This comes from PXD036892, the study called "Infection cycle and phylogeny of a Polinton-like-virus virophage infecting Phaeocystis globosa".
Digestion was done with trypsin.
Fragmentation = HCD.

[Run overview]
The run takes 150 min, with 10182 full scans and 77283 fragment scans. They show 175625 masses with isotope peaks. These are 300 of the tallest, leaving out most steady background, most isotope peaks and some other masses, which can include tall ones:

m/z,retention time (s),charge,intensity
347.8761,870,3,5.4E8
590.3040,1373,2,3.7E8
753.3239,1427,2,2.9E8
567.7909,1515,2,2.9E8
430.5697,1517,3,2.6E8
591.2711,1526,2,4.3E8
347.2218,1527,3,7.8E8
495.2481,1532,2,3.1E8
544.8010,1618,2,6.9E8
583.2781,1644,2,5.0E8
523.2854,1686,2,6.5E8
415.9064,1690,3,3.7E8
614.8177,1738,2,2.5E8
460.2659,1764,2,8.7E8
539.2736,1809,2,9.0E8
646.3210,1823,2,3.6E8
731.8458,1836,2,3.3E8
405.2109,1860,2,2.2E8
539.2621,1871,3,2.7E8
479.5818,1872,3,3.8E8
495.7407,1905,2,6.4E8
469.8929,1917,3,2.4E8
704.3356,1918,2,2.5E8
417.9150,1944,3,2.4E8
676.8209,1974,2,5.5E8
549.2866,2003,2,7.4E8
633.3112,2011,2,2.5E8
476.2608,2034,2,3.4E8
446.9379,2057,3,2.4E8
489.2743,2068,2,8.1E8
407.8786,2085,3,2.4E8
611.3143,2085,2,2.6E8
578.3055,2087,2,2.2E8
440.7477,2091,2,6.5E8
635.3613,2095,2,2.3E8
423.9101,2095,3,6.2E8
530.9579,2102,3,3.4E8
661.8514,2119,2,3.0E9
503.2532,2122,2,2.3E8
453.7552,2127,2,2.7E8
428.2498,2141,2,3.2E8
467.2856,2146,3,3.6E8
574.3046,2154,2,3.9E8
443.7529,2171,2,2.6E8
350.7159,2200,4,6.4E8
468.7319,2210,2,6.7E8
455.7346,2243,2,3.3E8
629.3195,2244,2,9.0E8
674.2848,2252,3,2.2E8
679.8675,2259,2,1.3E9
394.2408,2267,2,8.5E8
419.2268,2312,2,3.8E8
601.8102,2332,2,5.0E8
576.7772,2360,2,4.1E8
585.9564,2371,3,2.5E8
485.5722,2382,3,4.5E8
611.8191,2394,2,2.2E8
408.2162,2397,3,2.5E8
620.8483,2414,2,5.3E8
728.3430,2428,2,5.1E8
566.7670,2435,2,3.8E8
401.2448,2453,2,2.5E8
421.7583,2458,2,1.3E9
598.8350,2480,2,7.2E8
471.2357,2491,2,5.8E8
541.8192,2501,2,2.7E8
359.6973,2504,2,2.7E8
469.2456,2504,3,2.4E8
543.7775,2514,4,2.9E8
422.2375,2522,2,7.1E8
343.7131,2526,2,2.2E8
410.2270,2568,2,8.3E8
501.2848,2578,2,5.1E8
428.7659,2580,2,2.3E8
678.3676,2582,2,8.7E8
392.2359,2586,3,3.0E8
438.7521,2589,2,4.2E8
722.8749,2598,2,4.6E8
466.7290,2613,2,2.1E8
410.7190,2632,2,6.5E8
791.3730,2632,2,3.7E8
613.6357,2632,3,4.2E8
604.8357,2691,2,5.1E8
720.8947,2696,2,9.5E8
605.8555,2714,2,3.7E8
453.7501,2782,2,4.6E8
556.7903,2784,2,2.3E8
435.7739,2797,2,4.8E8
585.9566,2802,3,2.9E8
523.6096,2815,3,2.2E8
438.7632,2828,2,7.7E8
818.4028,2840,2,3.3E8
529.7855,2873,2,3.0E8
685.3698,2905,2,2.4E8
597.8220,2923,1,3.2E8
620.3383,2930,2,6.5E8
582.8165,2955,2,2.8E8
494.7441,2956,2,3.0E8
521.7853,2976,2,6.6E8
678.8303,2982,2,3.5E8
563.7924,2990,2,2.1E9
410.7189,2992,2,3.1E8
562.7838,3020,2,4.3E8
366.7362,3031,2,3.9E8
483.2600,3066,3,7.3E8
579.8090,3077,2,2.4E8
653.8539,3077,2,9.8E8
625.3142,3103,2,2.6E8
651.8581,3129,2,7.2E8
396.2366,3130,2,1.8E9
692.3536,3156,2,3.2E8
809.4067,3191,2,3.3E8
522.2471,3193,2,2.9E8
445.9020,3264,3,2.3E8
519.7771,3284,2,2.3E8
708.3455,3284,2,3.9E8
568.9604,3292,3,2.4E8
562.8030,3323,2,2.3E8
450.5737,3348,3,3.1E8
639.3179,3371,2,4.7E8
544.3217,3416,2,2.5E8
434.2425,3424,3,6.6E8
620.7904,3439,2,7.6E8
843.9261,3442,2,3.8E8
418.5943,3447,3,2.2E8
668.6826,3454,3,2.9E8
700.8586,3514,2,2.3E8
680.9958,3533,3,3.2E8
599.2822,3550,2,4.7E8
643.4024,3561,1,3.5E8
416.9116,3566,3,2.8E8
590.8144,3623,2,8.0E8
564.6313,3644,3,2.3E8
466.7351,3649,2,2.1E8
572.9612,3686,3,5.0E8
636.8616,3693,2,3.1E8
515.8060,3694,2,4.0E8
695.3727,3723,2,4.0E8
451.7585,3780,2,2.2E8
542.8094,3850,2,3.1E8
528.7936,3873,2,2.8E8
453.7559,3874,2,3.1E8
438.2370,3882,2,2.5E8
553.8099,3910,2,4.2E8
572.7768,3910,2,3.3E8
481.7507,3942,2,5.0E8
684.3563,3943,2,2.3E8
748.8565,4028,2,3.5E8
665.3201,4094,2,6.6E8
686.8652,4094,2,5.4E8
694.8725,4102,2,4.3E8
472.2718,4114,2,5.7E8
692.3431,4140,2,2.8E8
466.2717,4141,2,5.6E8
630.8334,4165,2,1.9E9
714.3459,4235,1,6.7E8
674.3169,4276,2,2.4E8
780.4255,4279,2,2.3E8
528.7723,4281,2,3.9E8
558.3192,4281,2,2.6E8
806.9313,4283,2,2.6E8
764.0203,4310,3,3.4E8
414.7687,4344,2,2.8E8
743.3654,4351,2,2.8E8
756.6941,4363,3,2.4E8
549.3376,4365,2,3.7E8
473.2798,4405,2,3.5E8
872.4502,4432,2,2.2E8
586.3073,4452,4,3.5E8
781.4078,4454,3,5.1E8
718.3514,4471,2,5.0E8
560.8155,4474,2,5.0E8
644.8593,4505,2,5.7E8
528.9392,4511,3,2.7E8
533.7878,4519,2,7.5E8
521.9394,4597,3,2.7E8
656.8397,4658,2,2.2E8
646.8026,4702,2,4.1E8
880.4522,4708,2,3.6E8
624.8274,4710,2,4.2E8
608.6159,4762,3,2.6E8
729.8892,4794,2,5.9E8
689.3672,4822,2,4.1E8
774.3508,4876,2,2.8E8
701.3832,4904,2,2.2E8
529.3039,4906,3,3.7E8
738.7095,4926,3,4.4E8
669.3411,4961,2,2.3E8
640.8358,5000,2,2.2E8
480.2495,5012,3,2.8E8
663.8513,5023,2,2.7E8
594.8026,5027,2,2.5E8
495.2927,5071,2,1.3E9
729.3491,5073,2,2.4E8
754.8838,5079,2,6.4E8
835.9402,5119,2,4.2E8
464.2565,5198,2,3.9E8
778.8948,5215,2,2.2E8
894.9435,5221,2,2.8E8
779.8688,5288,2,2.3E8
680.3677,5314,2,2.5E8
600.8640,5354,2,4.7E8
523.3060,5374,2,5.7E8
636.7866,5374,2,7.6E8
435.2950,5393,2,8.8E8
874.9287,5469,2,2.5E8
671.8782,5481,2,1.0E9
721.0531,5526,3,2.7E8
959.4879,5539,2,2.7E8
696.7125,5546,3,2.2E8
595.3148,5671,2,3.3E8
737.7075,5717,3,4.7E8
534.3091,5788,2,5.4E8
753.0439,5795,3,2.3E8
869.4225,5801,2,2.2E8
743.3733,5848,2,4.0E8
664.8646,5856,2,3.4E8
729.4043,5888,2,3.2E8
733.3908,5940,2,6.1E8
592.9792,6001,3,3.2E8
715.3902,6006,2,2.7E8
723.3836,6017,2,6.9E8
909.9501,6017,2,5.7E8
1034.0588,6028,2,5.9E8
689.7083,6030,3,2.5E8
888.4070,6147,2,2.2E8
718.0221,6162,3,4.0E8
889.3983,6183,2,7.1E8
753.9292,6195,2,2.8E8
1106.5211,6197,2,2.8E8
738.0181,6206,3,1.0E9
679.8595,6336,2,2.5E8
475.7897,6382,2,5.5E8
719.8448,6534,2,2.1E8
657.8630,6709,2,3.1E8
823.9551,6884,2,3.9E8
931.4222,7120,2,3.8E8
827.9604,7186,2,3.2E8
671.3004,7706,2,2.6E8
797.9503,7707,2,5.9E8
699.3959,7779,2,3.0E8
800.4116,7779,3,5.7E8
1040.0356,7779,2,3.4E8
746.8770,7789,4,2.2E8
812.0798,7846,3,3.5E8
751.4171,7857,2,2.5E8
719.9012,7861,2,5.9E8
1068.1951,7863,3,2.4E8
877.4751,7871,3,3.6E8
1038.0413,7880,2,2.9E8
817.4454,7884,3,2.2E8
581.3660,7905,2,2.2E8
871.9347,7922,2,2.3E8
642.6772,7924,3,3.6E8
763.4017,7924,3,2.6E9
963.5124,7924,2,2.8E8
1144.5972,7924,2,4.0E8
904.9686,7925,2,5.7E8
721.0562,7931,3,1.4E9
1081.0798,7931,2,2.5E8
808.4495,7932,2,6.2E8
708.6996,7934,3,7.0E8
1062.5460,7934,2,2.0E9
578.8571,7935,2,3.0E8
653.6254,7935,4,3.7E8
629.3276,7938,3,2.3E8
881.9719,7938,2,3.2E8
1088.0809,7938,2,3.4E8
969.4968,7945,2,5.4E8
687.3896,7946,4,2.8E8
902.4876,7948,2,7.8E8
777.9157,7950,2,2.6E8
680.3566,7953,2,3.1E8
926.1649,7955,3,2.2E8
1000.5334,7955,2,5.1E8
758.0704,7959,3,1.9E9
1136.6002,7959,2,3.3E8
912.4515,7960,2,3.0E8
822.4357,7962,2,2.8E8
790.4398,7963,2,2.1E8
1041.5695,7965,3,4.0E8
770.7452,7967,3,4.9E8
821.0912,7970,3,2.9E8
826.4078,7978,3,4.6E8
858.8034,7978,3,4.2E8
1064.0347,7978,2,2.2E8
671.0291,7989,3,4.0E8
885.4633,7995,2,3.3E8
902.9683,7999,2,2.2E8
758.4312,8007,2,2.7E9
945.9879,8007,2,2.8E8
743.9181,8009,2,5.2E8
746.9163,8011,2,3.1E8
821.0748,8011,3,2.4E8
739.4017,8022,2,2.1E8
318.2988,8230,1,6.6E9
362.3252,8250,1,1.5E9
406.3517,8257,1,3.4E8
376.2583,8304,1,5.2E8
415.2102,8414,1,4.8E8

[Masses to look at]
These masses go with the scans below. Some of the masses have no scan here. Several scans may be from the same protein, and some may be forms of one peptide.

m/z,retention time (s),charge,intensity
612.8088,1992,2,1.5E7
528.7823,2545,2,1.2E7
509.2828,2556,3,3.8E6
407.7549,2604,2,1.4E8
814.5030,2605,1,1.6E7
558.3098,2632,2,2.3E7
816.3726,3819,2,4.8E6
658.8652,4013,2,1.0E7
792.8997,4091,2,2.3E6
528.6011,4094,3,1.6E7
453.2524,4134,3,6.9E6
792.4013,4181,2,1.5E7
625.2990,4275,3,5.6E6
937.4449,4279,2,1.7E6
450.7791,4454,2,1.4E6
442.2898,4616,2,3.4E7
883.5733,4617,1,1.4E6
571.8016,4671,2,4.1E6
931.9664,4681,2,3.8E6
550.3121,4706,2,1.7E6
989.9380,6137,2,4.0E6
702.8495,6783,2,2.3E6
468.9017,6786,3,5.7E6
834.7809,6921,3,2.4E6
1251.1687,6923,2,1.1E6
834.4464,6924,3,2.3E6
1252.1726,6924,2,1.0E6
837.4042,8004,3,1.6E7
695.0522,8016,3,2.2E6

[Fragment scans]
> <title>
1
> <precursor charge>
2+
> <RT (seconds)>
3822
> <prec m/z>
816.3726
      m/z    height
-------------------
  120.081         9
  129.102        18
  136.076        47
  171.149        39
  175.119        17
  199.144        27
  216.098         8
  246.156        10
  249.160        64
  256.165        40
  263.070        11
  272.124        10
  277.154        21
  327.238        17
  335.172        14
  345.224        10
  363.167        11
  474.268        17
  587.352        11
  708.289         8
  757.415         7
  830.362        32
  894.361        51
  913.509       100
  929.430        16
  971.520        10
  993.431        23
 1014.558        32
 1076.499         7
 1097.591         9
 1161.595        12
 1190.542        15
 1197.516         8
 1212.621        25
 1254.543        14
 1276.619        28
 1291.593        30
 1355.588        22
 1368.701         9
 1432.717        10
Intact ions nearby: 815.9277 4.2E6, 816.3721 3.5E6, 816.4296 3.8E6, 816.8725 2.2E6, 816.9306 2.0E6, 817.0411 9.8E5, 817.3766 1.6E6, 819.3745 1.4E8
Peak labels:
120.081 → F immonium
136.076 → Y immonium
175.119 → y1
216.098 → int. TGG
249.160 → a2
277.154 → b2
363.167 → int. TGGF
830.362 → y8-CH4SO
894.361 → y8
929.430 → y9-CH4SO
993.431 → y9
1076.499 → y10-CH4SO
1190.542 → y12-CH4SO
1197.516 → y11
1254.543 → y12
1291.593 → y13-CH4SO
1355.588 → y13
Call: YITGGFVGEEEAGM(+15.99)R [almost certain]
From: protochlorophyllide reductase (PANT1444_LOCUS15645, A0A7S0HVC1, Phaeocystis antarctica)
Further peaks fit a co-eluting peptide: VVGVDM(+15.99)TPTQIEVAR (2+), giving b2 199.144, y2 246.156, b3 256.165, y3 345.224, y4 474.268, y5 587.352, y8 913.509, y9 1014.558, y10 1161.595, y11 1276.619, y13 1432.717

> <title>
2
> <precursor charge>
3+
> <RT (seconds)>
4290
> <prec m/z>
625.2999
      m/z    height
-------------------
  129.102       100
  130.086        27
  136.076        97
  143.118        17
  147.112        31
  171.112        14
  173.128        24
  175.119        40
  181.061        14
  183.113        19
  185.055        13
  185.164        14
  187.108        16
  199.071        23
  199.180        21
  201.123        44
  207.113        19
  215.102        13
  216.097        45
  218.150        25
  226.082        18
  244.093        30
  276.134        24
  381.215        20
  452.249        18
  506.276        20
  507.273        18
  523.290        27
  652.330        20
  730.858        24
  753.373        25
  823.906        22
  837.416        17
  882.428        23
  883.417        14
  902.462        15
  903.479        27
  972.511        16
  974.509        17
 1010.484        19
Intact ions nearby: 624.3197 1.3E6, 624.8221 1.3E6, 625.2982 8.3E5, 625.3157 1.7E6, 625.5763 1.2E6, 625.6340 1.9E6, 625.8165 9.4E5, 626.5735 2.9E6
Peak labels:
129.102 → y1-H2O
130.086 → y1-NH3
136.076 → Y immonium
147.112 → y1
201.123 → y2-NH3
216.097 → a2
218.150 → y2
226.082 → b2-H2O
244.093 → b2
381.215 → y3
452.249 → y4
523.290 → y5
652.330 → y6
753.373 → y7
882.428 → y8
1010.484 → y9
Call: NEYDKTIQETEAAYAK [almost certain]
From: Deflagellation inducible protein (PANT1444_LOCUS4791, A0A7S0HB52, Phaeocystis antarctica)

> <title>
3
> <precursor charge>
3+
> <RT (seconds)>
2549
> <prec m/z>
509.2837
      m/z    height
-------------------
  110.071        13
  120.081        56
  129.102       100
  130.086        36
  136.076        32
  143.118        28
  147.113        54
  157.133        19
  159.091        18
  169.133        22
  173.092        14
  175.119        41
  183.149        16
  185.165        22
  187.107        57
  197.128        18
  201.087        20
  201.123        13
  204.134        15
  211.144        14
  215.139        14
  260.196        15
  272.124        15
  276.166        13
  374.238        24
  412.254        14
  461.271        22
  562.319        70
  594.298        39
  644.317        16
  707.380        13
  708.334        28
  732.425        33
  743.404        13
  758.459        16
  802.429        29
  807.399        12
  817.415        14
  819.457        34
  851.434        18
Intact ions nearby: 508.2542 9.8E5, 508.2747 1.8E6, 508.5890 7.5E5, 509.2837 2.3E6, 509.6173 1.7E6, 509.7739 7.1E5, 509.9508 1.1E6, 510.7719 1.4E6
Peak labels:
110.071 → H immonium
129.102 → y1-H2O
130.086 → y1-NH3
147.113 → y1
260.196 → y2
272.124 → int. EAA
374.238 → y3
461.271 → y4
562.319 → y5
594.298 → b6
707.380 → b7
732.425 → y7
802.429 → y8-NH3
819.457 → y8
851.434 → b9
Call: KHGEAALSGITSNIK [almost certain]
From: Heat shock protein 70 (PANT1444_LOCUS20574, A0A7S0NFU7, Phaeocystis antarctica)

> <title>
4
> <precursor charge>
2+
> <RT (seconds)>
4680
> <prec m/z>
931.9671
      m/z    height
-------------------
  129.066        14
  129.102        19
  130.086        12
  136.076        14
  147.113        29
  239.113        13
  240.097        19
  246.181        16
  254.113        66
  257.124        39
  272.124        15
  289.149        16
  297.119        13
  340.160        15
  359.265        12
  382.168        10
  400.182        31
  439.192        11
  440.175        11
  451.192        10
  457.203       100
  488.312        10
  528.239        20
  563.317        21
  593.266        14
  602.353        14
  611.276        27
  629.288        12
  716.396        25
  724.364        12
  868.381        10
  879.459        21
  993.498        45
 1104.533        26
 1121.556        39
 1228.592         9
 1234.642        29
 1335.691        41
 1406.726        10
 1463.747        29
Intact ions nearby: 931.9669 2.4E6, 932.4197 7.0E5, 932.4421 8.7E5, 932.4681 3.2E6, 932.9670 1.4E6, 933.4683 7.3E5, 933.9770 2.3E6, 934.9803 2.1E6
Peak labels:
129.066 → int. GA
129.102 → y1-H2O
130.086 → y1-NH3
136.076 → Y immonium
147.113 → y1
246.181 → y2
254.113 → b2-H2O
257.124 → int. QQ
272.124 → b2
359.265 → y3
382.168 → b3-H2O
400.182 → b3
439.192 → b4-H2O
440.175 → b4-NH3
457.203 → b4
488.312 → y4
528.239 → b5
602.353 → y5
611.276 → b6-H2O
629.288 → b6
716.396 → y6
724.364 → b7-H2O
879.459 → y7
993.498 → y8
1104.533 → y9-NH3
1121.556 → y9
1234.642 → y10
1335.691 → y11
1406.726 → y12
1463.747 → y13
Call: (+42.01)-TQQGATLQNYNNELVK [almost certain]
From: Deflagellation inducible protein (PANT1444_LOCUS4791, A0A7S0HB52, Phaeocystis antarctica)

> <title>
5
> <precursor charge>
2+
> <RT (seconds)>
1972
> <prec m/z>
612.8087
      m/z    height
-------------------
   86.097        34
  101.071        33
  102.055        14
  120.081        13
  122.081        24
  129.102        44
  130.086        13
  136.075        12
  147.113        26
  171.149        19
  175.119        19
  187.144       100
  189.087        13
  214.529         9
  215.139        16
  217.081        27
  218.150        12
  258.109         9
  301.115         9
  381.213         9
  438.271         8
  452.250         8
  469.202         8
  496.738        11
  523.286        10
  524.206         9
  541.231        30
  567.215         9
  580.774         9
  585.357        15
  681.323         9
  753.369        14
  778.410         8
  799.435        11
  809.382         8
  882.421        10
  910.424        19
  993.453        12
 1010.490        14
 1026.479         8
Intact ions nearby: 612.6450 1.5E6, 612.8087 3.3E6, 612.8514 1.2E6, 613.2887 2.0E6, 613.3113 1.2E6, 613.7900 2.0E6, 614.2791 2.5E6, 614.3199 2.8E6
Relative to scan 2, the neutral mass is about 649.28 Da lighter. Recurring here: that scan's y1, y2, y3, y4, y5 and y8.
Peak labels:
86.097 → L/I immonium
101.071 → Q immonium
102.055 → E immonium
129.102 → y1-H2O
130.086 → y1-NH3
136.075 → Y immonium
147.113 → y1
187.144 → a2
215.139 → b2
218.150 → y2
258.109 → int. QE
381.213 → y3
452.250 → y4
496.738 → y9-H2O 2+
523.286 → y5
882.421 → y8
993.453 → y9-NH3
Call: TIQETEAAYAK [almost certain]
From: Deflagellation inducible protein (PANT1444_LOCUS4791, A0A7S0HB52, Phaeocystis antarctica)

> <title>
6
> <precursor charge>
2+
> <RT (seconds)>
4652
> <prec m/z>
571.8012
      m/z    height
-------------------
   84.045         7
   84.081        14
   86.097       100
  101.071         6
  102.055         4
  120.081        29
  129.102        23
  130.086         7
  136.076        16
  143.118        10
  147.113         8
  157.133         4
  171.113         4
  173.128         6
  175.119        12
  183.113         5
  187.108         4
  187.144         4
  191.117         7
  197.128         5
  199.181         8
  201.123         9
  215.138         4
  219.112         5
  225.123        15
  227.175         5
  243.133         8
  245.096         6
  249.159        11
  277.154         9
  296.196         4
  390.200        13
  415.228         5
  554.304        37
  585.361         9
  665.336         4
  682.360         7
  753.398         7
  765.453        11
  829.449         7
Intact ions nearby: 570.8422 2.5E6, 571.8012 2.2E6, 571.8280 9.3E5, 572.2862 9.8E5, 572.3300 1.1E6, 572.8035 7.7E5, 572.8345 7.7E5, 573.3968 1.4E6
Peak labels: nothing assigned
Call: unknown

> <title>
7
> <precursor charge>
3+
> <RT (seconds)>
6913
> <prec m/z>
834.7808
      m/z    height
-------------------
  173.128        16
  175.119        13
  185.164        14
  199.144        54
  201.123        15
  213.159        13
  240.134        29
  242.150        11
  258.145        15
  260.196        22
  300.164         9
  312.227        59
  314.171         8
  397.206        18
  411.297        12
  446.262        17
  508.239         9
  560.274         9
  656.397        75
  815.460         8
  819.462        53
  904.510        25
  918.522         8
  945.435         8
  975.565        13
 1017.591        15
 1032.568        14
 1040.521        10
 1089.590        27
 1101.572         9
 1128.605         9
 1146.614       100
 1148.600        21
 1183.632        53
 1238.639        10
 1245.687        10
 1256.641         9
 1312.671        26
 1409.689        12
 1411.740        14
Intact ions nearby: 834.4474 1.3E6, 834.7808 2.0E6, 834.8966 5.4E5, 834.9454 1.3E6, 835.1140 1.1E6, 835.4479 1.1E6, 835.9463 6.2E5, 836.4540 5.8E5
Peak labels:
173.128 → int. VT-CO
185.164 → int. VL-CO
199.144 → b2
201.123 → int. VT
213.159 → int. VL
240.134 → int. VTG-H2O
258.145 → int. VTG
260.196 → y2
312.227 → b3
397.206 → int. PIAD
411.297 → b4
446.262 → y4
656.397 → y6
819.462 → y7
918.522 → y8
1032.568 → y10
1089.590 → y11
1128.605 → y12-H2O
1146.614 → y12
1238.639 → b13-H2O
1245.687 → y13
1256.641 → b13
Call: VVLVGSVTGNDNTVGGGGVYPIADLK at M+1 [almost certain]
From: protochlorophyllide reductase (PANT1444_LOCUS15645, A0A7S0HVC1, Phaeocystis antarctica)

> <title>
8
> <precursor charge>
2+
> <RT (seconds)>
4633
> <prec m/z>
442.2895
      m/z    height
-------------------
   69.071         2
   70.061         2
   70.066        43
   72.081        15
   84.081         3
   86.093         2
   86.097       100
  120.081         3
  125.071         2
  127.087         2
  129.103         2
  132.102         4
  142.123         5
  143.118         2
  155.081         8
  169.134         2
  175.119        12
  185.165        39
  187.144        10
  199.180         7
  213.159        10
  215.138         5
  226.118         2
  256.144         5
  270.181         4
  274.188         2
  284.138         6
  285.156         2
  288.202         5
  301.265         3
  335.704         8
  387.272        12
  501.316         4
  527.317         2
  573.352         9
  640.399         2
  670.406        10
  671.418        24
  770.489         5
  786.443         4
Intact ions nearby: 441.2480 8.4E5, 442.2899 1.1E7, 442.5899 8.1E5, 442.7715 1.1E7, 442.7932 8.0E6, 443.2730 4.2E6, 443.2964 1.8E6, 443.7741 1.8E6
Peak labels:
72.081 → V immonium
86.097 → L/I immonium
175.119 → y1
185.165 → a2
213.159 → b2
270.181 → b3
285.156 → int. GLN
288.202 → y2
387.272 → y3
501.316 → y4
671.418 → y6
770.489 → y7
Call: IVGLNVLR [almost certain]
From: Heat shock protein 70 (PANT1444_LOCUS20574, A0A7S0NFU7, Phaeocystis antarctica)

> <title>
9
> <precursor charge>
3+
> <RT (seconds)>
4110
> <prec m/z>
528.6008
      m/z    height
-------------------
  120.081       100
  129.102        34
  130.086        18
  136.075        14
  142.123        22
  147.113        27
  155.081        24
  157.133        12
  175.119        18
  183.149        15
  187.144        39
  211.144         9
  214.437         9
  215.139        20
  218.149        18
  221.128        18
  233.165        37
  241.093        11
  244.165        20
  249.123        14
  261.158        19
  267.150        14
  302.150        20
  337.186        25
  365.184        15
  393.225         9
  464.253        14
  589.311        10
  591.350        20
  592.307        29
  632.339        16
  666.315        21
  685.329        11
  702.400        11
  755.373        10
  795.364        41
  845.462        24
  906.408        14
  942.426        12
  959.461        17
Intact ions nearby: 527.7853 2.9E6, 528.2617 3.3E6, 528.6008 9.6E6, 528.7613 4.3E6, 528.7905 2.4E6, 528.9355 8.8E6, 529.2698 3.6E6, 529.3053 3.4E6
Peak labels:
120.081 → F immonium
129.102 → y1-H2O
130.086 → y1-NH3
147.113 → y1
187.144 → a2
215.139 → b2
218.149 → y2
365.184 → y3
464.253 → y4
685.329 → y11 2+
Call: ITFFQDRPDVM(+15.99)AK [highly likely]
From: Aminopeptidase N-like N-terminal domain-containing protein (PANT1444_LOCUS581, A0A7S0DWZ7, Phaeocystis antarctica)

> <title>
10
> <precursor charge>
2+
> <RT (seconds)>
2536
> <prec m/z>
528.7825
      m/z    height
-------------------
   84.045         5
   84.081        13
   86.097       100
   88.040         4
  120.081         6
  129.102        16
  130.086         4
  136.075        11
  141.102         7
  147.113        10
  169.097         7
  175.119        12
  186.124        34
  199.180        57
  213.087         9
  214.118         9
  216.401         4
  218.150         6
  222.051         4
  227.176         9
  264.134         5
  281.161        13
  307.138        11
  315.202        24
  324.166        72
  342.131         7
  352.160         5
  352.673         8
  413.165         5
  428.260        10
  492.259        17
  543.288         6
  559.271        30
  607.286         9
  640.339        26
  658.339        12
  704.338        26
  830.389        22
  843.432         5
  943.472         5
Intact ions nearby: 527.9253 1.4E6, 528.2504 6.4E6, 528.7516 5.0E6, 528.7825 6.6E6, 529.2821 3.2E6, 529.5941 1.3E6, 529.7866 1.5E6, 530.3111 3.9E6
Peak labels:
84.045 → E-H2O immonium
84.081 → K-NH3 immonium
86.097 → L/I immonium
88.040 → D immonium
129.102 → y1-H2O
130.086 → y1-NH3
147.113 → y1
199.180 → a2
213.087 → int. PD
218.150 → y2
227.176 → b2
342.131 → int. PDE
413.165 → int. PDEA
559.271 → y5
658.339 → y6
830.389 → y8
943.472 → y9
Call: LLGDVPDEAK [almost certain]
From: protochlorophyllide reductase (PANT1444_LOCUS15645, A0A7S0HVC1, Phaeocystis antarctica)

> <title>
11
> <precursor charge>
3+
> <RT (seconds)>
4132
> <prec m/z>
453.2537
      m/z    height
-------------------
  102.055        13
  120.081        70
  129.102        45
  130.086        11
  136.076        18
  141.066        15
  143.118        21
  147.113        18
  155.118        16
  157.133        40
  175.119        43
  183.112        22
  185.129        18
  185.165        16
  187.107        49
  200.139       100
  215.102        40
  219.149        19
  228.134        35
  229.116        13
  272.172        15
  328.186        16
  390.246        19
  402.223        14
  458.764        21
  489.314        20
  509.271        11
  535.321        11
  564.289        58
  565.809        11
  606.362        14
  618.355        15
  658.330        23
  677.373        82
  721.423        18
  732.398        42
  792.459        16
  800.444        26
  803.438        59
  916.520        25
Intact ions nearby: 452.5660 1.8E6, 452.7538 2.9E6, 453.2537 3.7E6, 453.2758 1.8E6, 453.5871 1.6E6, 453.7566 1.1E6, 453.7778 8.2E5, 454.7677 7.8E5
Peak labels:
102.055 → E immonium
175.119 → y1
200.139 → a3
228.134 → b3
328.186 → int. IDV
390.246 → y3
402.223 → y7 2+
458.764 → y8 2+
489.314 → y4
565.809 → y10 2+
618.355 → y5
732.398 → y6
803.438 → y7
916.520 → y8
Call: GGIDVLANEVSKR [almost certain]
From: Heat shock protein 70 (PANT1444_LOCUS20574, A0A7S0NFU7, Phaeocystis antarctica)

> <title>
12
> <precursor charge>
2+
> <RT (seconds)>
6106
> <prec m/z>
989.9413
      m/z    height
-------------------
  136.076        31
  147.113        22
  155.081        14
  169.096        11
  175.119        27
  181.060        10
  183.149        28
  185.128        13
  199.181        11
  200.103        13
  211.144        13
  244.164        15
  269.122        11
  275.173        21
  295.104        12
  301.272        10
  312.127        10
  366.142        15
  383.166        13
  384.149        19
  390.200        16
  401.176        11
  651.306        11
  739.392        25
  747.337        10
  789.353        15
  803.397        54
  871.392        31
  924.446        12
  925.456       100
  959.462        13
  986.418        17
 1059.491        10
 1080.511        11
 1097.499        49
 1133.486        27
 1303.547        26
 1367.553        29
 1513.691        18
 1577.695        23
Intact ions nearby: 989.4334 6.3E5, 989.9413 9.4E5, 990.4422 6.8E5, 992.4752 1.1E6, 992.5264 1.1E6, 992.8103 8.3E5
Peak labels:
136.076 → Y immonium
147.113 → y1
200.103 → b3
269.122 → b4-H2O
275.173 → y3
383.166 → b5-H2O
384.149 → b5-NH3
390.200 → y4
401.176 → b5
651.306 → y6
789.353 → y14 2+
871.392 → y8
986.418 → y9
1133.486 → y10
1303.547 → y12-CH4SO
1367.553 → y12
1513.691 → y14-CH4SO
1577.695 → y14
Call: AGASNPISM(+15.99)FDGYNFDGAK at M+1 [almost certain]
From: protochlorophyllide reductase (PANT1444_LOCUS15645, A0A7S0HVC1, Phaeocystis antarctica)

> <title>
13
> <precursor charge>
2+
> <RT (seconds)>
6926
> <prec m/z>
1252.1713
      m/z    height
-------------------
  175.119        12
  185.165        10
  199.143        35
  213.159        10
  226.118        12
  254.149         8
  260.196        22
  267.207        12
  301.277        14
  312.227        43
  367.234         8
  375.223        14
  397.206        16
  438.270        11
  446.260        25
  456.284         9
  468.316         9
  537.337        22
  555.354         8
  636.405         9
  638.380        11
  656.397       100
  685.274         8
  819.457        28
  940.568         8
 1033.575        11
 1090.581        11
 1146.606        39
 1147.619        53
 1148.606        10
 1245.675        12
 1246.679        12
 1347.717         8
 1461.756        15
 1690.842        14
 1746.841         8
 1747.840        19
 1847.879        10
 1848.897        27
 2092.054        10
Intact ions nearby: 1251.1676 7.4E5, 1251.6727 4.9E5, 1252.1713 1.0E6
Peak labels:
185.165 → int. VL-CO
199.143 → b2
213.159 → int. VL
260.196 → y2
312.227 → b3
375.223 → y3
397.206 → int. PIAD
446.260 → y4
468.316 → b5
537.337 → b6-H2O
555.354 → b6
636.405 → b7-H2O
638.380 → y6-H2O
656.397 → y6
819.457 → y7
1146.606 → y12
1147.619 → y12 isotope
1245.675 → y13
1246.679 → y13 isotope
1461.756 → y15
1690.842 → y17
1747.840 → y18
1848.897 → y19
Call: VVLVGSVTGNDN(+0.98)TVGGGGVYPIADLK at M+1 [more likely than not]; alternatively VVLVGSVTGNDNTVGGGGVYPIADLK at M+2 [less likely]
The 1 Da shift has two readings: isotope or deamidation.
From: protochlorophyllide reductase (PANT1444_LOCUS15645, A0A7S0HVC1, Phaeocystis antarctica)

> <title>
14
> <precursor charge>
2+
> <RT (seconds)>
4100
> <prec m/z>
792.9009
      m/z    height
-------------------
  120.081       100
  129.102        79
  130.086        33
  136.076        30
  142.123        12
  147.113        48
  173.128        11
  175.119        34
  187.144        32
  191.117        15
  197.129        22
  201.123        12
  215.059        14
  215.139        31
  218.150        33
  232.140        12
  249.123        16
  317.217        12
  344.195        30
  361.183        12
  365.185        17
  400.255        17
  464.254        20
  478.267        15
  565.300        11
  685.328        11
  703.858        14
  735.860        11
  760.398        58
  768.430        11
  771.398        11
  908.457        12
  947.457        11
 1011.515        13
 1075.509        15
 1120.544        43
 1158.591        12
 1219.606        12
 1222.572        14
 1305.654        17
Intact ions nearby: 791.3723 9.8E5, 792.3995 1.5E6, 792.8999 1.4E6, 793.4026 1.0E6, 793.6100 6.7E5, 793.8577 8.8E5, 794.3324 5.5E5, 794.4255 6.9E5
Peak labels:
120.081 → F immonium
129.102 → y1-H2O
130.086 → y1-NH3
147.113 → y1
187.144 → a2
197.129 → b2-H2O
201.123 → y2-NH3
215.139 → b2
218.150 → y2
249.123 → int. TF
344.195 → b3-H2O
365.185 → y3
400.255 → y4-CH4SO
464.254 → y4
685.328 → y11 2+
703.858 → y12-CH4SO 2+
735.860 → y12 2+
760.398 → prec-CH4SO 2+
768.430 → y7-CH4SO
908.457 → b7
947.457 → y8
1011.515 → y9-CH4SO
1075.509 → y9
1120.544 → b9
1158.591 → y10-CH4SO
1219.606 → b10
1222.572 → y10
1305.654 → y11-CH4SO
Call: ITFFQDRPDVM(+15.99)AK at M+1 [almost certain]
From: Aminopeptidase N-like N-terminal domain-containing protein (PANT1444_LOCUS581, A0A7S0DWZ7, Phaeocystis antarctica)

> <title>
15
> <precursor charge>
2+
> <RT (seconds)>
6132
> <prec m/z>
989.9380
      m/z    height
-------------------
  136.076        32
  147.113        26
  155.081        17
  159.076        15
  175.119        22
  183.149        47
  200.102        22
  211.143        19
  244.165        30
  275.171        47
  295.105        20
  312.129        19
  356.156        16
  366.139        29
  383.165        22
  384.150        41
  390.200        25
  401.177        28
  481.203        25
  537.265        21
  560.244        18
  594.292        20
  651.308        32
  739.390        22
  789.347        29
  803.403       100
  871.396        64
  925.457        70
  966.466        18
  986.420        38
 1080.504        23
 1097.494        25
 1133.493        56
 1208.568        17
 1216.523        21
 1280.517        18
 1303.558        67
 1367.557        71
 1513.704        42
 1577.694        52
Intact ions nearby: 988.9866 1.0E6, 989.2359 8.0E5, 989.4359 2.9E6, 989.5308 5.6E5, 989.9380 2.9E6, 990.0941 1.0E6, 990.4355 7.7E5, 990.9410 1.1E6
Peak labels:
136.076 → Y immonium
147.113 → y1
159.076 → int. AS
183.149 → int. PI-CO
200.102 → b3
211.143 → int. PI
275.171 → y3
383.165 → b5-H2O
384.150 → b5-NH3
390.200 → y4
401.177 → b5
481.203 → b6-NH3
537.265 → y5
594.292 → b7-NH3
651.308 → y6
789.347 → y14 2+
871.396 → y8
986.420 → y9
1133.493 → y10
1216.523 → y11-CH4SO
1280.517 → y11
1303.558 → y12-CH4SO
1367.557 → y12
1577.694 → y14
Call: AGASNPISM(+15.99)FDGYNFDGAK at M+1 [almost certain]
From: protochlorophyllide reductase (PANT1444_LOCUS15645, A0A7S0HVC1, Phaeocystis antarctica)

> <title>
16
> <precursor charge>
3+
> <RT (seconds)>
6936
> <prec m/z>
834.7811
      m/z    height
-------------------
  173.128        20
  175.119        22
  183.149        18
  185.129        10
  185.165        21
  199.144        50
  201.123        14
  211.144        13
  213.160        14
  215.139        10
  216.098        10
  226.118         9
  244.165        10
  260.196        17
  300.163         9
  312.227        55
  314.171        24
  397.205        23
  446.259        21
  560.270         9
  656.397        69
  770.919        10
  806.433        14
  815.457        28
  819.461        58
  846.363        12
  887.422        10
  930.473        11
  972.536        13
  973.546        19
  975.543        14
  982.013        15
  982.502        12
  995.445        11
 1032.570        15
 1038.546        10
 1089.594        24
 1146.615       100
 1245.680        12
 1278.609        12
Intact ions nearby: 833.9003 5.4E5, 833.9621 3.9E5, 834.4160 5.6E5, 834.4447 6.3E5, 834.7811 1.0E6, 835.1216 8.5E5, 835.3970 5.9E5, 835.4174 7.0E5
Peak labels:
173.128 → int. VT-CO
183.149 → int. PI-CO
185.129 → int. IA
185.165 → int. VL-CO
199.144 → b2
201.123 → int. VT
211.144 → int. PI
213.160 → int. VL
216.098 → int. NT
260.196 → y2
312.227 → b3
397.205 → int. PIAD
446.259 → y4
656.397 → y6
819.461 → y7
975.543 → y9
1032.570 → y10
1089.594 → y11
1146.615 → y12
1245.680 → y13
Call: VVLVGSVTGNDNTVGGGGVYPIADLK at M+1 [highly likely]
From: protochlorophyllide reductase (PANT1444_LOCUS15645, A0A7S0HVC1, Phaeocystis antarctica)

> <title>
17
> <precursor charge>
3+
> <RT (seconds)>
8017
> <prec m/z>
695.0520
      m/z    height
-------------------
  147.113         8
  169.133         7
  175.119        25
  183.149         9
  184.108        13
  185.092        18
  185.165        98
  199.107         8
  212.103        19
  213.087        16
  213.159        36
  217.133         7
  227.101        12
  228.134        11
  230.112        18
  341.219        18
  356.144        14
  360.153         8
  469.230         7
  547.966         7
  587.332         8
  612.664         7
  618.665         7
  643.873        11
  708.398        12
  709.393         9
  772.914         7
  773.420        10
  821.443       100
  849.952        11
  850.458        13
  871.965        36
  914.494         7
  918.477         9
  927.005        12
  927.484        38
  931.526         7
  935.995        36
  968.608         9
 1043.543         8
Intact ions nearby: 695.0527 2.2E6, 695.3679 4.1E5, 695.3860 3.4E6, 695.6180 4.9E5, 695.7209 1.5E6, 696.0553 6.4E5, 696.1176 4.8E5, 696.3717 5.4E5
Peak labels:
175.119 → y1
185.165 → a2
199.107 → int. TP
212.103 → int. QT-H2O
213.159 → b2
227.101 → int. PE
228.134 → int. VQ
230.112 → int. QT
341.219 → b3
356.144 → int. PEE
469.230 → int. PEEL
587.332 → y10 2+
643.873 → y11 2+
708.398 → y12 2+
772.914 → y13 2+
773.420 → y13 2+ isotope
821.443 → y14 2+
871.965 → y15 2+
914.494 → y8-NH3
927.484 → y16-NH3 2+
931.526 → y8
935.995 → y16 2+
1043.543 → y9-NH3
Call: LVQTPEELLEETVASLRR [almost certain]
From: Vps53 C-terminal domain-containing protein (PANT1444_LOCUS12955, A0A7S0HQ90, Phaeocystis antarctica)

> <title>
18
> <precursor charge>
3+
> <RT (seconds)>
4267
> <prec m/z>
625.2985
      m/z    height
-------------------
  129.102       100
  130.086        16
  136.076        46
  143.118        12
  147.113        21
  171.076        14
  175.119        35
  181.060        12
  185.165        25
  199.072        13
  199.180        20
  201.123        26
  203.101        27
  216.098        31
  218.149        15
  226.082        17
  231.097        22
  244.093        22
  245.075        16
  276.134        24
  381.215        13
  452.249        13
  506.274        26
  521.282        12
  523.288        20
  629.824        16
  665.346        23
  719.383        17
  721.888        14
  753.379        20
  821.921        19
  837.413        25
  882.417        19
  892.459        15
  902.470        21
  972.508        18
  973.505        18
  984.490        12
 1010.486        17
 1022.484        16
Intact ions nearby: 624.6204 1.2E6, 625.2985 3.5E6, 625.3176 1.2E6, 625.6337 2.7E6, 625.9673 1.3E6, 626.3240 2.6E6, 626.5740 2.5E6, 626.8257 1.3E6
Same precursor as scan 2 and at about the same time. Shared peaks include that scan's y1, y2, y3, y4, y5, y7, y8 and y9.
Peak labels:
129.102 → y1-H2O
130.086 → y1-NH3
136.076 → Y immonium
147.113 → y1
201.123 → y2-NH3
216.098 → a2
218.149 → y2
226.082 → b2-H2O
244.093 → b2
381.215 → y3
452.249 → y4
523.288 → y5
753.379 → y7
882.417 → y8
1010.486 → y9
Call: NEYDKTIQETEAAYAK [almost certain]
From: Deflagellation inducible protein (PANT1444_LOCUS4791, A0A7S0HB52, Phaeocystis antarctica)

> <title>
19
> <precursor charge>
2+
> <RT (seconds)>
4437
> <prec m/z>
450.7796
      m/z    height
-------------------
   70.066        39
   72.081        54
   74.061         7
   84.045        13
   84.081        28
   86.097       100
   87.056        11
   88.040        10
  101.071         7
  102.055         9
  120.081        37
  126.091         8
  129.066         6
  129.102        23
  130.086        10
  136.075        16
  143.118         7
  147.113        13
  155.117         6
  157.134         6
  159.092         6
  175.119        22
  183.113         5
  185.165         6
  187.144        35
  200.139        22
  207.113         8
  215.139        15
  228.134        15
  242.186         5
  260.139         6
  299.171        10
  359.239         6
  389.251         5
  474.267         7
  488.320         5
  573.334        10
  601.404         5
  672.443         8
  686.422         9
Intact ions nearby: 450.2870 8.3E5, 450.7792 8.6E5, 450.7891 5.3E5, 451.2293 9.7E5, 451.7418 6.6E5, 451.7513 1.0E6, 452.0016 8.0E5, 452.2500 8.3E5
Peak labels:
72.081 → V immonium
74.061 → a1
86.097 → L/I immonium
88.040 → D immonium
175.119 → y1
187.144 → a2
215.139 → b2
359.239 → y3
474.267 → y4
573.334 → y5
686.422 → y6
Call: TLIVDLAR [highly likely]
From: tRNA pseudouridine(55) synthase (PANT1444_LOCUS22139, A0A7S0NGK1, Phaeocystis antarctica)

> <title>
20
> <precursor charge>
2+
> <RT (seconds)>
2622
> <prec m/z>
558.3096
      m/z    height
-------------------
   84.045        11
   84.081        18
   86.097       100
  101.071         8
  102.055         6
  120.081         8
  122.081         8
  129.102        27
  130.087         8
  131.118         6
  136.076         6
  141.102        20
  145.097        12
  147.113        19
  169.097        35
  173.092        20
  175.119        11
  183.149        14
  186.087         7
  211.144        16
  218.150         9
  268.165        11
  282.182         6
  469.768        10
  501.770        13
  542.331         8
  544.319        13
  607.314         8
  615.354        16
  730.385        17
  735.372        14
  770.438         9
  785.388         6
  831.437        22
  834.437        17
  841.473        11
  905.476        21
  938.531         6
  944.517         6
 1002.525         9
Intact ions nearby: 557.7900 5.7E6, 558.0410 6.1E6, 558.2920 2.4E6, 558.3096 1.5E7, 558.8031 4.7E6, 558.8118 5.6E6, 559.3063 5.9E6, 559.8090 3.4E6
Peak labels:
84.045 → E-H2O immonium
84.081 → K-NH3 immonium
86.097 → L/I immonium
101.071 → Q immonium
102.055 → E immonium
129.102 → y1-H2O
130.087 → y1-NH3
141.102 → int. PA-CO
147.113 → y1
169.097 → int. PA
183.149 → a2
211.144 → b2
218.150 → y2
268.165 → int. PAV
282.182 → b3
469.768 → y9-CH4SO 2+
501.770 → y9 2+
607.314 → y5
735.372 → y6
770.438 → y7-CH4SO
785.388 → b7
834.437 → y7
841.473 → y8-CH4SO
905.476 → y8
938.531 → y9-CH4SO
1002.525 → y9
Call: IPAVQEM(+15.99)LAK [almost certain]
From: Heat shock protein 70 (PANT1444_LOCUS20574, A0A7S0NFU7, Phaeocystis antarctica)

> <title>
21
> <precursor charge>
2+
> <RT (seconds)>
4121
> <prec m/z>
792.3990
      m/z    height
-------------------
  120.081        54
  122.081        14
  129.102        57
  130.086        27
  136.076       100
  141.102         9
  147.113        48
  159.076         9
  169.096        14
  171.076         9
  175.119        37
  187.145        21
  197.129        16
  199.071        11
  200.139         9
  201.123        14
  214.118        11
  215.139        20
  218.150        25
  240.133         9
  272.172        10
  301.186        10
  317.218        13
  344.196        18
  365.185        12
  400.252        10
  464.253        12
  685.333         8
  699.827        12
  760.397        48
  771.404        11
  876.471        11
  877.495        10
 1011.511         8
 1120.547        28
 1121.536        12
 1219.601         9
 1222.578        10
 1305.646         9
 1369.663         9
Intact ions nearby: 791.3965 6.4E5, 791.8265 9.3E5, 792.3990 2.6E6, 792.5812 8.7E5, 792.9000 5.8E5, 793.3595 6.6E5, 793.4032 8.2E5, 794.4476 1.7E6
Same neutral mass as scan 9, in a different charge state and at about the same time. The peaks in common include scan 9's b2, y1, y2, y3, y4 and y11 2+.
Peak labels:
120.081 → F immonium
129.102 → y1-H2O
130.086 → y1-NH3
147.113 → y1
187.145 → a2
197.129 → b2-H2O
200.139 → y2-H2O
201.123 → y2-NH3
215.139 → b2
218.150 → y2
301.186 → y3-CH4SO
344.196 → b3-H2O
365.185 → y3
400.252 → y4-CH4SO
464.253 → y4
685.333 → y11 2+
760.397 → prec-CH4SO 2+
1120.547 → b9
1219.601 → b10
1222.578 → y10
1369.663 → y11
Call: ITFFQDRPDVM(+15.99)AK [almost certain]
From: Aminopeptidase N-like N-terminal domain-containing protein (PANT1444_LOCUS581, A0A7S0DWZ7, Phaeocystis antarctica)

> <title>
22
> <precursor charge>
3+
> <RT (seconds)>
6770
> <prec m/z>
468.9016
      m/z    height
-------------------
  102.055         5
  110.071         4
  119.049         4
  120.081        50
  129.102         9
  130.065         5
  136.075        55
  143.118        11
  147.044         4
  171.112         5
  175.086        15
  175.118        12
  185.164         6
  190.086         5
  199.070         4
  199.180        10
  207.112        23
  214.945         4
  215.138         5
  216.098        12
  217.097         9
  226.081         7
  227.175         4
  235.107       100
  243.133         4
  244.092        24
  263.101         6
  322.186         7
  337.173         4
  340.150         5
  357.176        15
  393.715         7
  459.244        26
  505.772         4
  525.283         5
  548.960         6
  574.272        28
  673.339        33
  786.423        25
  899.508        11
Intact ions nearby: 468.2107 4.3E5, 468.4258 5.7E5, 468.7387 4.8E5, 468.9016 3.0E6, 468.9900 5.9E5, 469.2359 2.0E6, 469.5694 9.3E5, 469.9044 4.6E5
Peak labels:
102.055 → E immonium
110.071 → H immonium
120.081 → F immonium
175.118 → y1
199.180 → int. LL-CO
215.138 → int. EL-CO
216.098 → int. NE-CO
226.081 → int. NE-H2O
227.175 → int. LL
235.107 → a2
243.133 → int. EL
244.092 → int. NE
263.101 → b2
322.186 → y2
337.173 → y5 2+
357.176 → int. NEL
393.715 → y6 2+
459.244 → y3
505.772 → y8-H2O 2+
574.272 → y4
673.339 → y5
786.423 → y6
899.508 → y7
Call: DFNELLVDHFR [almost certain]
From: Heat shock protein 70 (PANT1444_LOCUS20574, A0A7S0NFU7, Phaeocystis antarctica)

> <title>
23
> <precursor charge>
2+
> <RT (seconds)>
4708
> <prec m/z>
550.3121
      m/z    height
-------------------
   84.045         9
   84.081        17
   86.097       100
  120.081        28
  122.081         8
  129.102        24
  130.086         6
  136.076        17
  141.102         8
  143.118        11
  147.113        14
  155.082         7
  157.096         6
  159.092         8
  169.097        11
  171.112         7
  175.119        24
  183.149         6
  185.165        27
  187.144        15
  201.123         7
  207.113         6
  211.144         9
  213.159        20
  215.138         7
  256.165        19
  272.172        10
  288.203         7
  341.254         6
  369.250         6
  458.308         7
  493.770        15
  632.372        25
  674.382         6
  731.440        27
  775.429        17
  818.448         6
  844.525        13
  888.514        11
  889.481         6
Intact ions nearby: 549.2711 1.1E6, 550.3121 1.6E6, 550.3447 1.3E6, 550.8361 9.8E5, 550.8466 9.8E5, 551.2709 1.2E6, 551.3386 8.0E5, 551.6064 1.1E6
Compared with scan 20, this peptide measures about 16.00 Da lighter. The peaks in common include that scan's b2 and y1. Moved by the same mass, divided by the ion's charge: that scan's y7 to 818.448, y8 to 889.481, y9 2+ to 493.770.
Peak labels:
84.045 → E-H2O immonium
84.081 → K-NH3 immonium
86.097 → L/I immonium
129.102 → y1-H2O
130.086 → y1-NH3
147.113 → y1
183.149 → a2
201.123 → y2-NH3
211.144 → b2
493.770 → y9 2+
818.448 → y7
889.481 → y8
Call: IPAVQEMLAK [highly likely]
From: Heat shock protein 70 (PANT1444_LOCUS20574, A0A7S0NFU7, Phaeocystis antarctica)
Further peaks fit a co-eluting peptide: VLITTDVLAR (2+), giving y1 175.119, b2 213.159, y4 458.308, y6 674.382, y7 775.429, y8 888.514

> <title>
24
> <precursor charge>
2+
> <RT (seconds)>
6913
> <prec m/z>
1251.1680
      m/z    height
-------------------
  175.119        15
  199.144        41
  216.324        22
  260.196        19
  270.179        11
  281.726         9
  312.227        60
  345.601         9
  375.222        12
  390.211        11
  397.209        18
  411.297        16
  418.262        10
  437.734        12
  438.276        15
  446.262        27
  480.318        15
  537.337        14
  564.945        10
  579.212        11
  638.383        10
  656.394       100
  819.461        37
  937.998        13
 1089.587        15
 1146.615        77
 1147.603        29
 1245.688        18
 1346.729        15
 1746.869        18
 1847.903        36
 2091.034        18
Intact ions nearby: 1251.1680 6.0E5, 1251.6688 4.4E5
Peak labels:
199.144 → b2
260.196 → y2
270.179 → int. LVG
312.227 → b3
375.222 → y3
397.209 → int. PIAD
411.297 → b4
446.262 → y4
537.337 → b6-H2O
638.383 → y6-H2O
656.394 → y6
819.461 → y7
1089.587 → y11
1146.615 → y12
1245.688 → y13
1346.729 → y14
1746.869 → y18
1847.903 → y19
2091.034 → y22
Call: VVLVGSVTGNDNTVGGGGVYPIADLK [almost certain]
From: protochlorophyllide reductase (PANT1444_LOCUS15645, A0A7S0HVC1, Phaeocystis antarctica)

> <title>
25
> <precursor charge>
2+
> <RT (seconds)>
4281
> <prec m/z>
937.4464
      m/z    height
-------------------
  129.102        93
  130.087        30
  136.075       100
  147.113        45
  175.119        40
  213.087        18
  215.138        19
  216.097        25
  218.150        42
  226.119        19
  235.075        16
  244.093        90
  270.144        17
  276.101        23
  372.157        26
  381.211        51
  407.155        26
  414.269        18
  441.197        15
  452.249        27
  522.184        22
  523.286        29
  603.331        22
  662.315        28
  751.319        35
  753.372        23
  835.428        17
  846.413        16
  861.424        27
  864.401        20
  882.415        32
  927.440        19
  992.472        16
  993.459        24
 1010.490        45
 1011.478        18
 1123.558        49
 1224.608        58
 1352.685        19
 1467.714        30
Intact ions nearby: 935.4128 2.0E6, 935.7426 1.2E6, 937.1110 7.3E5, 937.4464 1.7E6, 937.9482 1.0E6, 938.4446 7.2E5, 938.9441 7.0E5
The same neutral mass as scan 2, at another charge and at about the same time. Shared peaks include scan 2's y1, y2, y3, y4, y5, y7, y8 and y9.
Peak labels:
129.102 → y1-H2O
130.087 → y1-NH3
136.075 → Y immonium
147.113 → y1
215.138 → int. TI
216.097 → a2
218.150 → y2
244.093 → b2
381.211 → y3
407.155 → b3
452.249 → y4
522.184 → b4
523.286 → y5
751.319 → b6
753.372 → y7
846.413 → b7-H2O
864.401 → b7
882.415 → y8
992.472 → b8
993.459 → y9-NH3
1010.490 → y9
1123.558 → y10
1224.608 → y11
1352.685 → y12
1467.714 → y13
Call: NEYDKTIQETEAAYAK [almost certain]
From: Deflagellation inducible protein (PANT1444_LOCUS4791, A0A7S0HB52, Phaeocystis antarctica)

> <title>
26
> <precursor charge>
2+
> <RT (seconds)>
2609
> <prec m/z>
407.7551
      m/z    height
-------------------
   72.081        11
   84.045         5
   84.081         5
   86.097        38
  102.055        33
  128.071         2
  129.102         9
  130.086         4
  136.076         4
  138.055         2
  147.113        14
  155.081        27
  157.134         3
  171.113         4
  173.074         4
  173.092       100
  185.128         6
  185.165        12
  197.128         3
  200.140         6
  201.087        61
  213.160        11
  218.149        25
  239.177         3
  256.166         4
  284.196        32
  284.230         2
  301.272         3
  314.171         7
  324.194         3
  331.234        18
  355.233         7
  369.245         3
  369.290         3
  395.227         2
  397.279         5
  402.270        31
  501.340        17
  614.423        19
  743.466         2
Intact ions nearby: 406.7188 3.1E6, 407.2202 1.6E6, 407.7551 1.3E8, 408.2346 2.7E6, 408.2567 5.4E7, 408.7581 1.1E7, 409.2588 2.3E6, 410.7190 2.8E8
Peak labels:
72.081 → V immonium
84.045 → E-H2O immonium
84.081 → K-NH3 immonium
86.097 → L/I immonium
102.055 → E immonium
129.102 → y1-H2O
130.086 → y1-NH3
147.113 → y1
157.134 → a2
185.128 → b2
200.140 → y2-H2O
218.149 → y2
256.166 → int. ALA
284.196 → int. VAL
314.171 → b3
331.234 → y3
355.233 → int. VALA
395.227 → b4-H2O
402.270 → y4
501.340 → y5
743.466 → y7
Call: ALEVALAK [almost certain]
From: Heat shock protein 70 (PANT1444_LOCUS20574, A0A7S0NFU7, Phaeocystis antarctica)

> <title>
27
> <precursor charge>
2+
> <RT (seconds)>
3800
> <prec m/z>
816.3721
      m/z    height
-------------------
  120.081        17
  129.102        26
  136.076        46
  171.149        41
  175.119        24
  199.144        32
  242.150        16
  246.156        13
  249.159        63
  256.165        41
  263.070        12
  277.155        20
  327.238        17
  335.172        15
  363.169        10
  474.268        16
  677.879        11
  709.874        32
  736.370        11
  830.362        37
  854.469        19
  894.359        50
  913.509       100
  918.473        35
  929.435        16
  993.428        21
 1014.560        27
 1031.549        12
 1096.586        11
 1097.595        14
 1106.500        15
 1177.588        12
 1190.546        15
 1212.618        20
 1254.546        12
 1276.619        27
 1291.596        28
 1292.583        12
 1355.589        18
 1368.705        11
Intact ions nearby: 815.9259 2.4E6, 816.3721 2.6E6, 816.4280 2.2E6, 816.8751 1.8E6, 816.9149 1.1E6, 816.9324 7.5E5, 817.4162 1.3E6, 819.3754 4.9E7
Same precursor as scan 1 and at about the same time. Recurring here: scan 1's b2, y1, y8, y9, y12 and y13.
Peak labels:
120.081 → F immonium
136.076 → Y immonium
175.119 → y1
249.159 → a2
277.155 → b2
363.169 → int. TGGF
830.362 → y8-CH4SO
894.359 → y8
929.435 → y9-CH4SO
993.428 → y9
1190.546 → y12-CH4SO
1254.546 → y12
1291.596 → y13-CH4SO
1292.583 → b13-H2O
1355.589 → y13
Call: YITGGFVGEEEAGM(+15.99)R [highly likely]
From: protochlorophyllide reductase (PANT1444_LOCUS15645, A0A7S0HVC1, Phaeocystis antarctica)
Further peaks fit a co-eluting peptide: VVGVDM(+15.99)TPTQIEVAR (2+), giving b2 199.144, y2 246.156, b3 256.165, y4 474.268, y8 913.509, y9 1014.560, y11 1276.619

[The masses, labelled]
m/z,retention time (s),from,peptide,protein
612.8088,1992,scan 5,TIQETEAAYAK,Deflagellation inducible protein (A0A7S0HB52)
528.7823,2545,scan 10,LLGDVPDEAK,protochlorophyllide reductase (A0A7S0HVC1)
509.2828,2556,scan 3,KHGEAALSGITSNIK,Heat shock protein 70 (A0A7S0NFU7)
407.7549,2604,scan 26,ALEVALAK,Heat shock protein 70 (A0A7S0NFU7)
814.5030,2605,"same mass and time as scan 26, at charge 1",ALEVALAK,Heat shock protein 70 (A0A7S0NFU7)
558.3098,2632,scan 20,IPAVQEM(+15.99)LAK,Heat shock protein 70 (A0A7S0NFU7)
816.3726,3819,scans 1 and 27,YITGGFVGEEEAGM(+15.99)R,protochlorophyllide reductase (A0A7S0HVC1)
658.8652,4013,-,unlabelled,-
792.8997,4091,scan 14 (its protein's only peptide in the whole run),ITFFQDRPDVM(+15.99)AK at M+1,Aminopeptidase N-like N-terminal domain-containing protein (A0A7S0DWZ7) (rests on one peptide)
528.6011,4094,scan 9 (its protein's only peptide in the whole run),ITFFQDRPDVM(+15.99)AK,Aminopeptidase N-like N-terminal domain-containing protein (A0A7S0DWZ7) (rests on one peptide)
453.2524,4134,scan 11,GGIDVLANEVSKR,Heat shock protein 70 (A0A7S0NFU7)
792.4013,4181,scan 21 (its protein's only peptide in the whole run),ITFFQDRPDVM(+15.99)AK,Aminopeptidase N-like N-terminal domain-containing protein (A0A7S0DWZ7) (rests on one peptide)
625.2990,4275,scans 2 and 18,NEYDKTIQETEAAYAK,Deflagellation inducible protein (A0A7S0HB52)
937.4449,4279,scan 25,NEYDKTIQETEAAYAK,Deflagellation inducible protein (A0A7S0HB52)
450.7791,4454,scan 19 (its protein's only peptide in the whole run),TLIVDLAR,tRNA pseudouridine(55) synthase (A0A7S0NGK1) (rests on one peptide)
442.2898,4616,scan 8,IVGLNVLR,Heat shock protein 70 (A0A7S0NFU7)
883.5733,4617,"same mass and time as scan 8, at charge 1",IVGLNVLR,Heat shock protein 70 (A0A7S0NFU7)
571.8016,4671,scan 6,unlabelled,-
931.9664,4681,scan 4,(+42.01)-TQQGATLQNYNNELVK,Deflagellation inducible protein (A0A7S0HB52)
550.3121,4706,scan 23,IPAVQEMLAK,Heat shock protein 70 (A0A7S0NFU7)
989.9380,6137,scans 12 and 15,AGASNPISM(+15.99)FDGYNFDGAK at M+1,protochlorophyllide reductase (A0A7S0HVC1)
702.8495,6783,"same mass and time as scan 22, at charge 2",DFNELLVDHFR,Heat shock protein 70 (A0A7S0NFU7)
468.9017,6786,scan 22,DFNELLVDHFR,Heat shock protein 70 (A0A7S0NFU7)
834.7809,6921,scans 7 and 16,VVLVGSVTGNDNTVGGGGVYPIADLK at M+1,protochlorophyllide reductase (A0A7S0HVC1)
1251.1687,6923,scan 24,VVLVGSVTGNDNTVGGGGVYPIADLK,protochlorophyllide reductase (A0A7S0HVC1)
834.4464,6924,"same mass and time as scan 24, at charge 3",VVLVGSVTGNDNTVGGGGVYPIADLK,protochlorophyllide reductase (A0A7S0HVC1)
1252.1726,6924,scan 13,VVLVGSVTGNDN(+0.98)TVGGGGVYPIADLK at M+1 (uncertain),protochlorophyllide reductase (A0A7S0HVC1)
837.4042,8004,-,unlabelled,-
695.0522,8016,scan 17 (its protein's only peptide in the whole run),LVQTPEELLEETVASLRR,Vps53 C-terminal domain-containing protein (A0A7S0HQ90) (rests on one peptide)

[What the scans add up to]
- Scans 1, 7, 10, 12, 13, 15, 16, 24 and 27: 4 peptides of protochlorophyllide reductase (PANT1444_LOCUS15645, A0A7S0HVC1, Phaeocystis antarctica). These scans cover residues 181-206, 213-231, 290-304 and 458-467 of its 557 residues.
- Scans 2, 4, 5, 18 and 25: 3 peptides of Deflagellation inducible protein (PANT1444_LOCUS4791, A0A7S0HB52, Phaeocystis antarctica). These scans cover residues 2-17 and 69-84 of its 111 residues.
- Scans 3, 8, 11, 20, 22, 23 and 26: 6 peptides of Heat shock protein 70 (PANT1444_LOCUS20574, A0A7S0NFU7, Phaeocystis antarctica). These scans cover residues 21-33, 47-61, 161-168, 232-242, 343-352 and 724-731 of its 858 residues.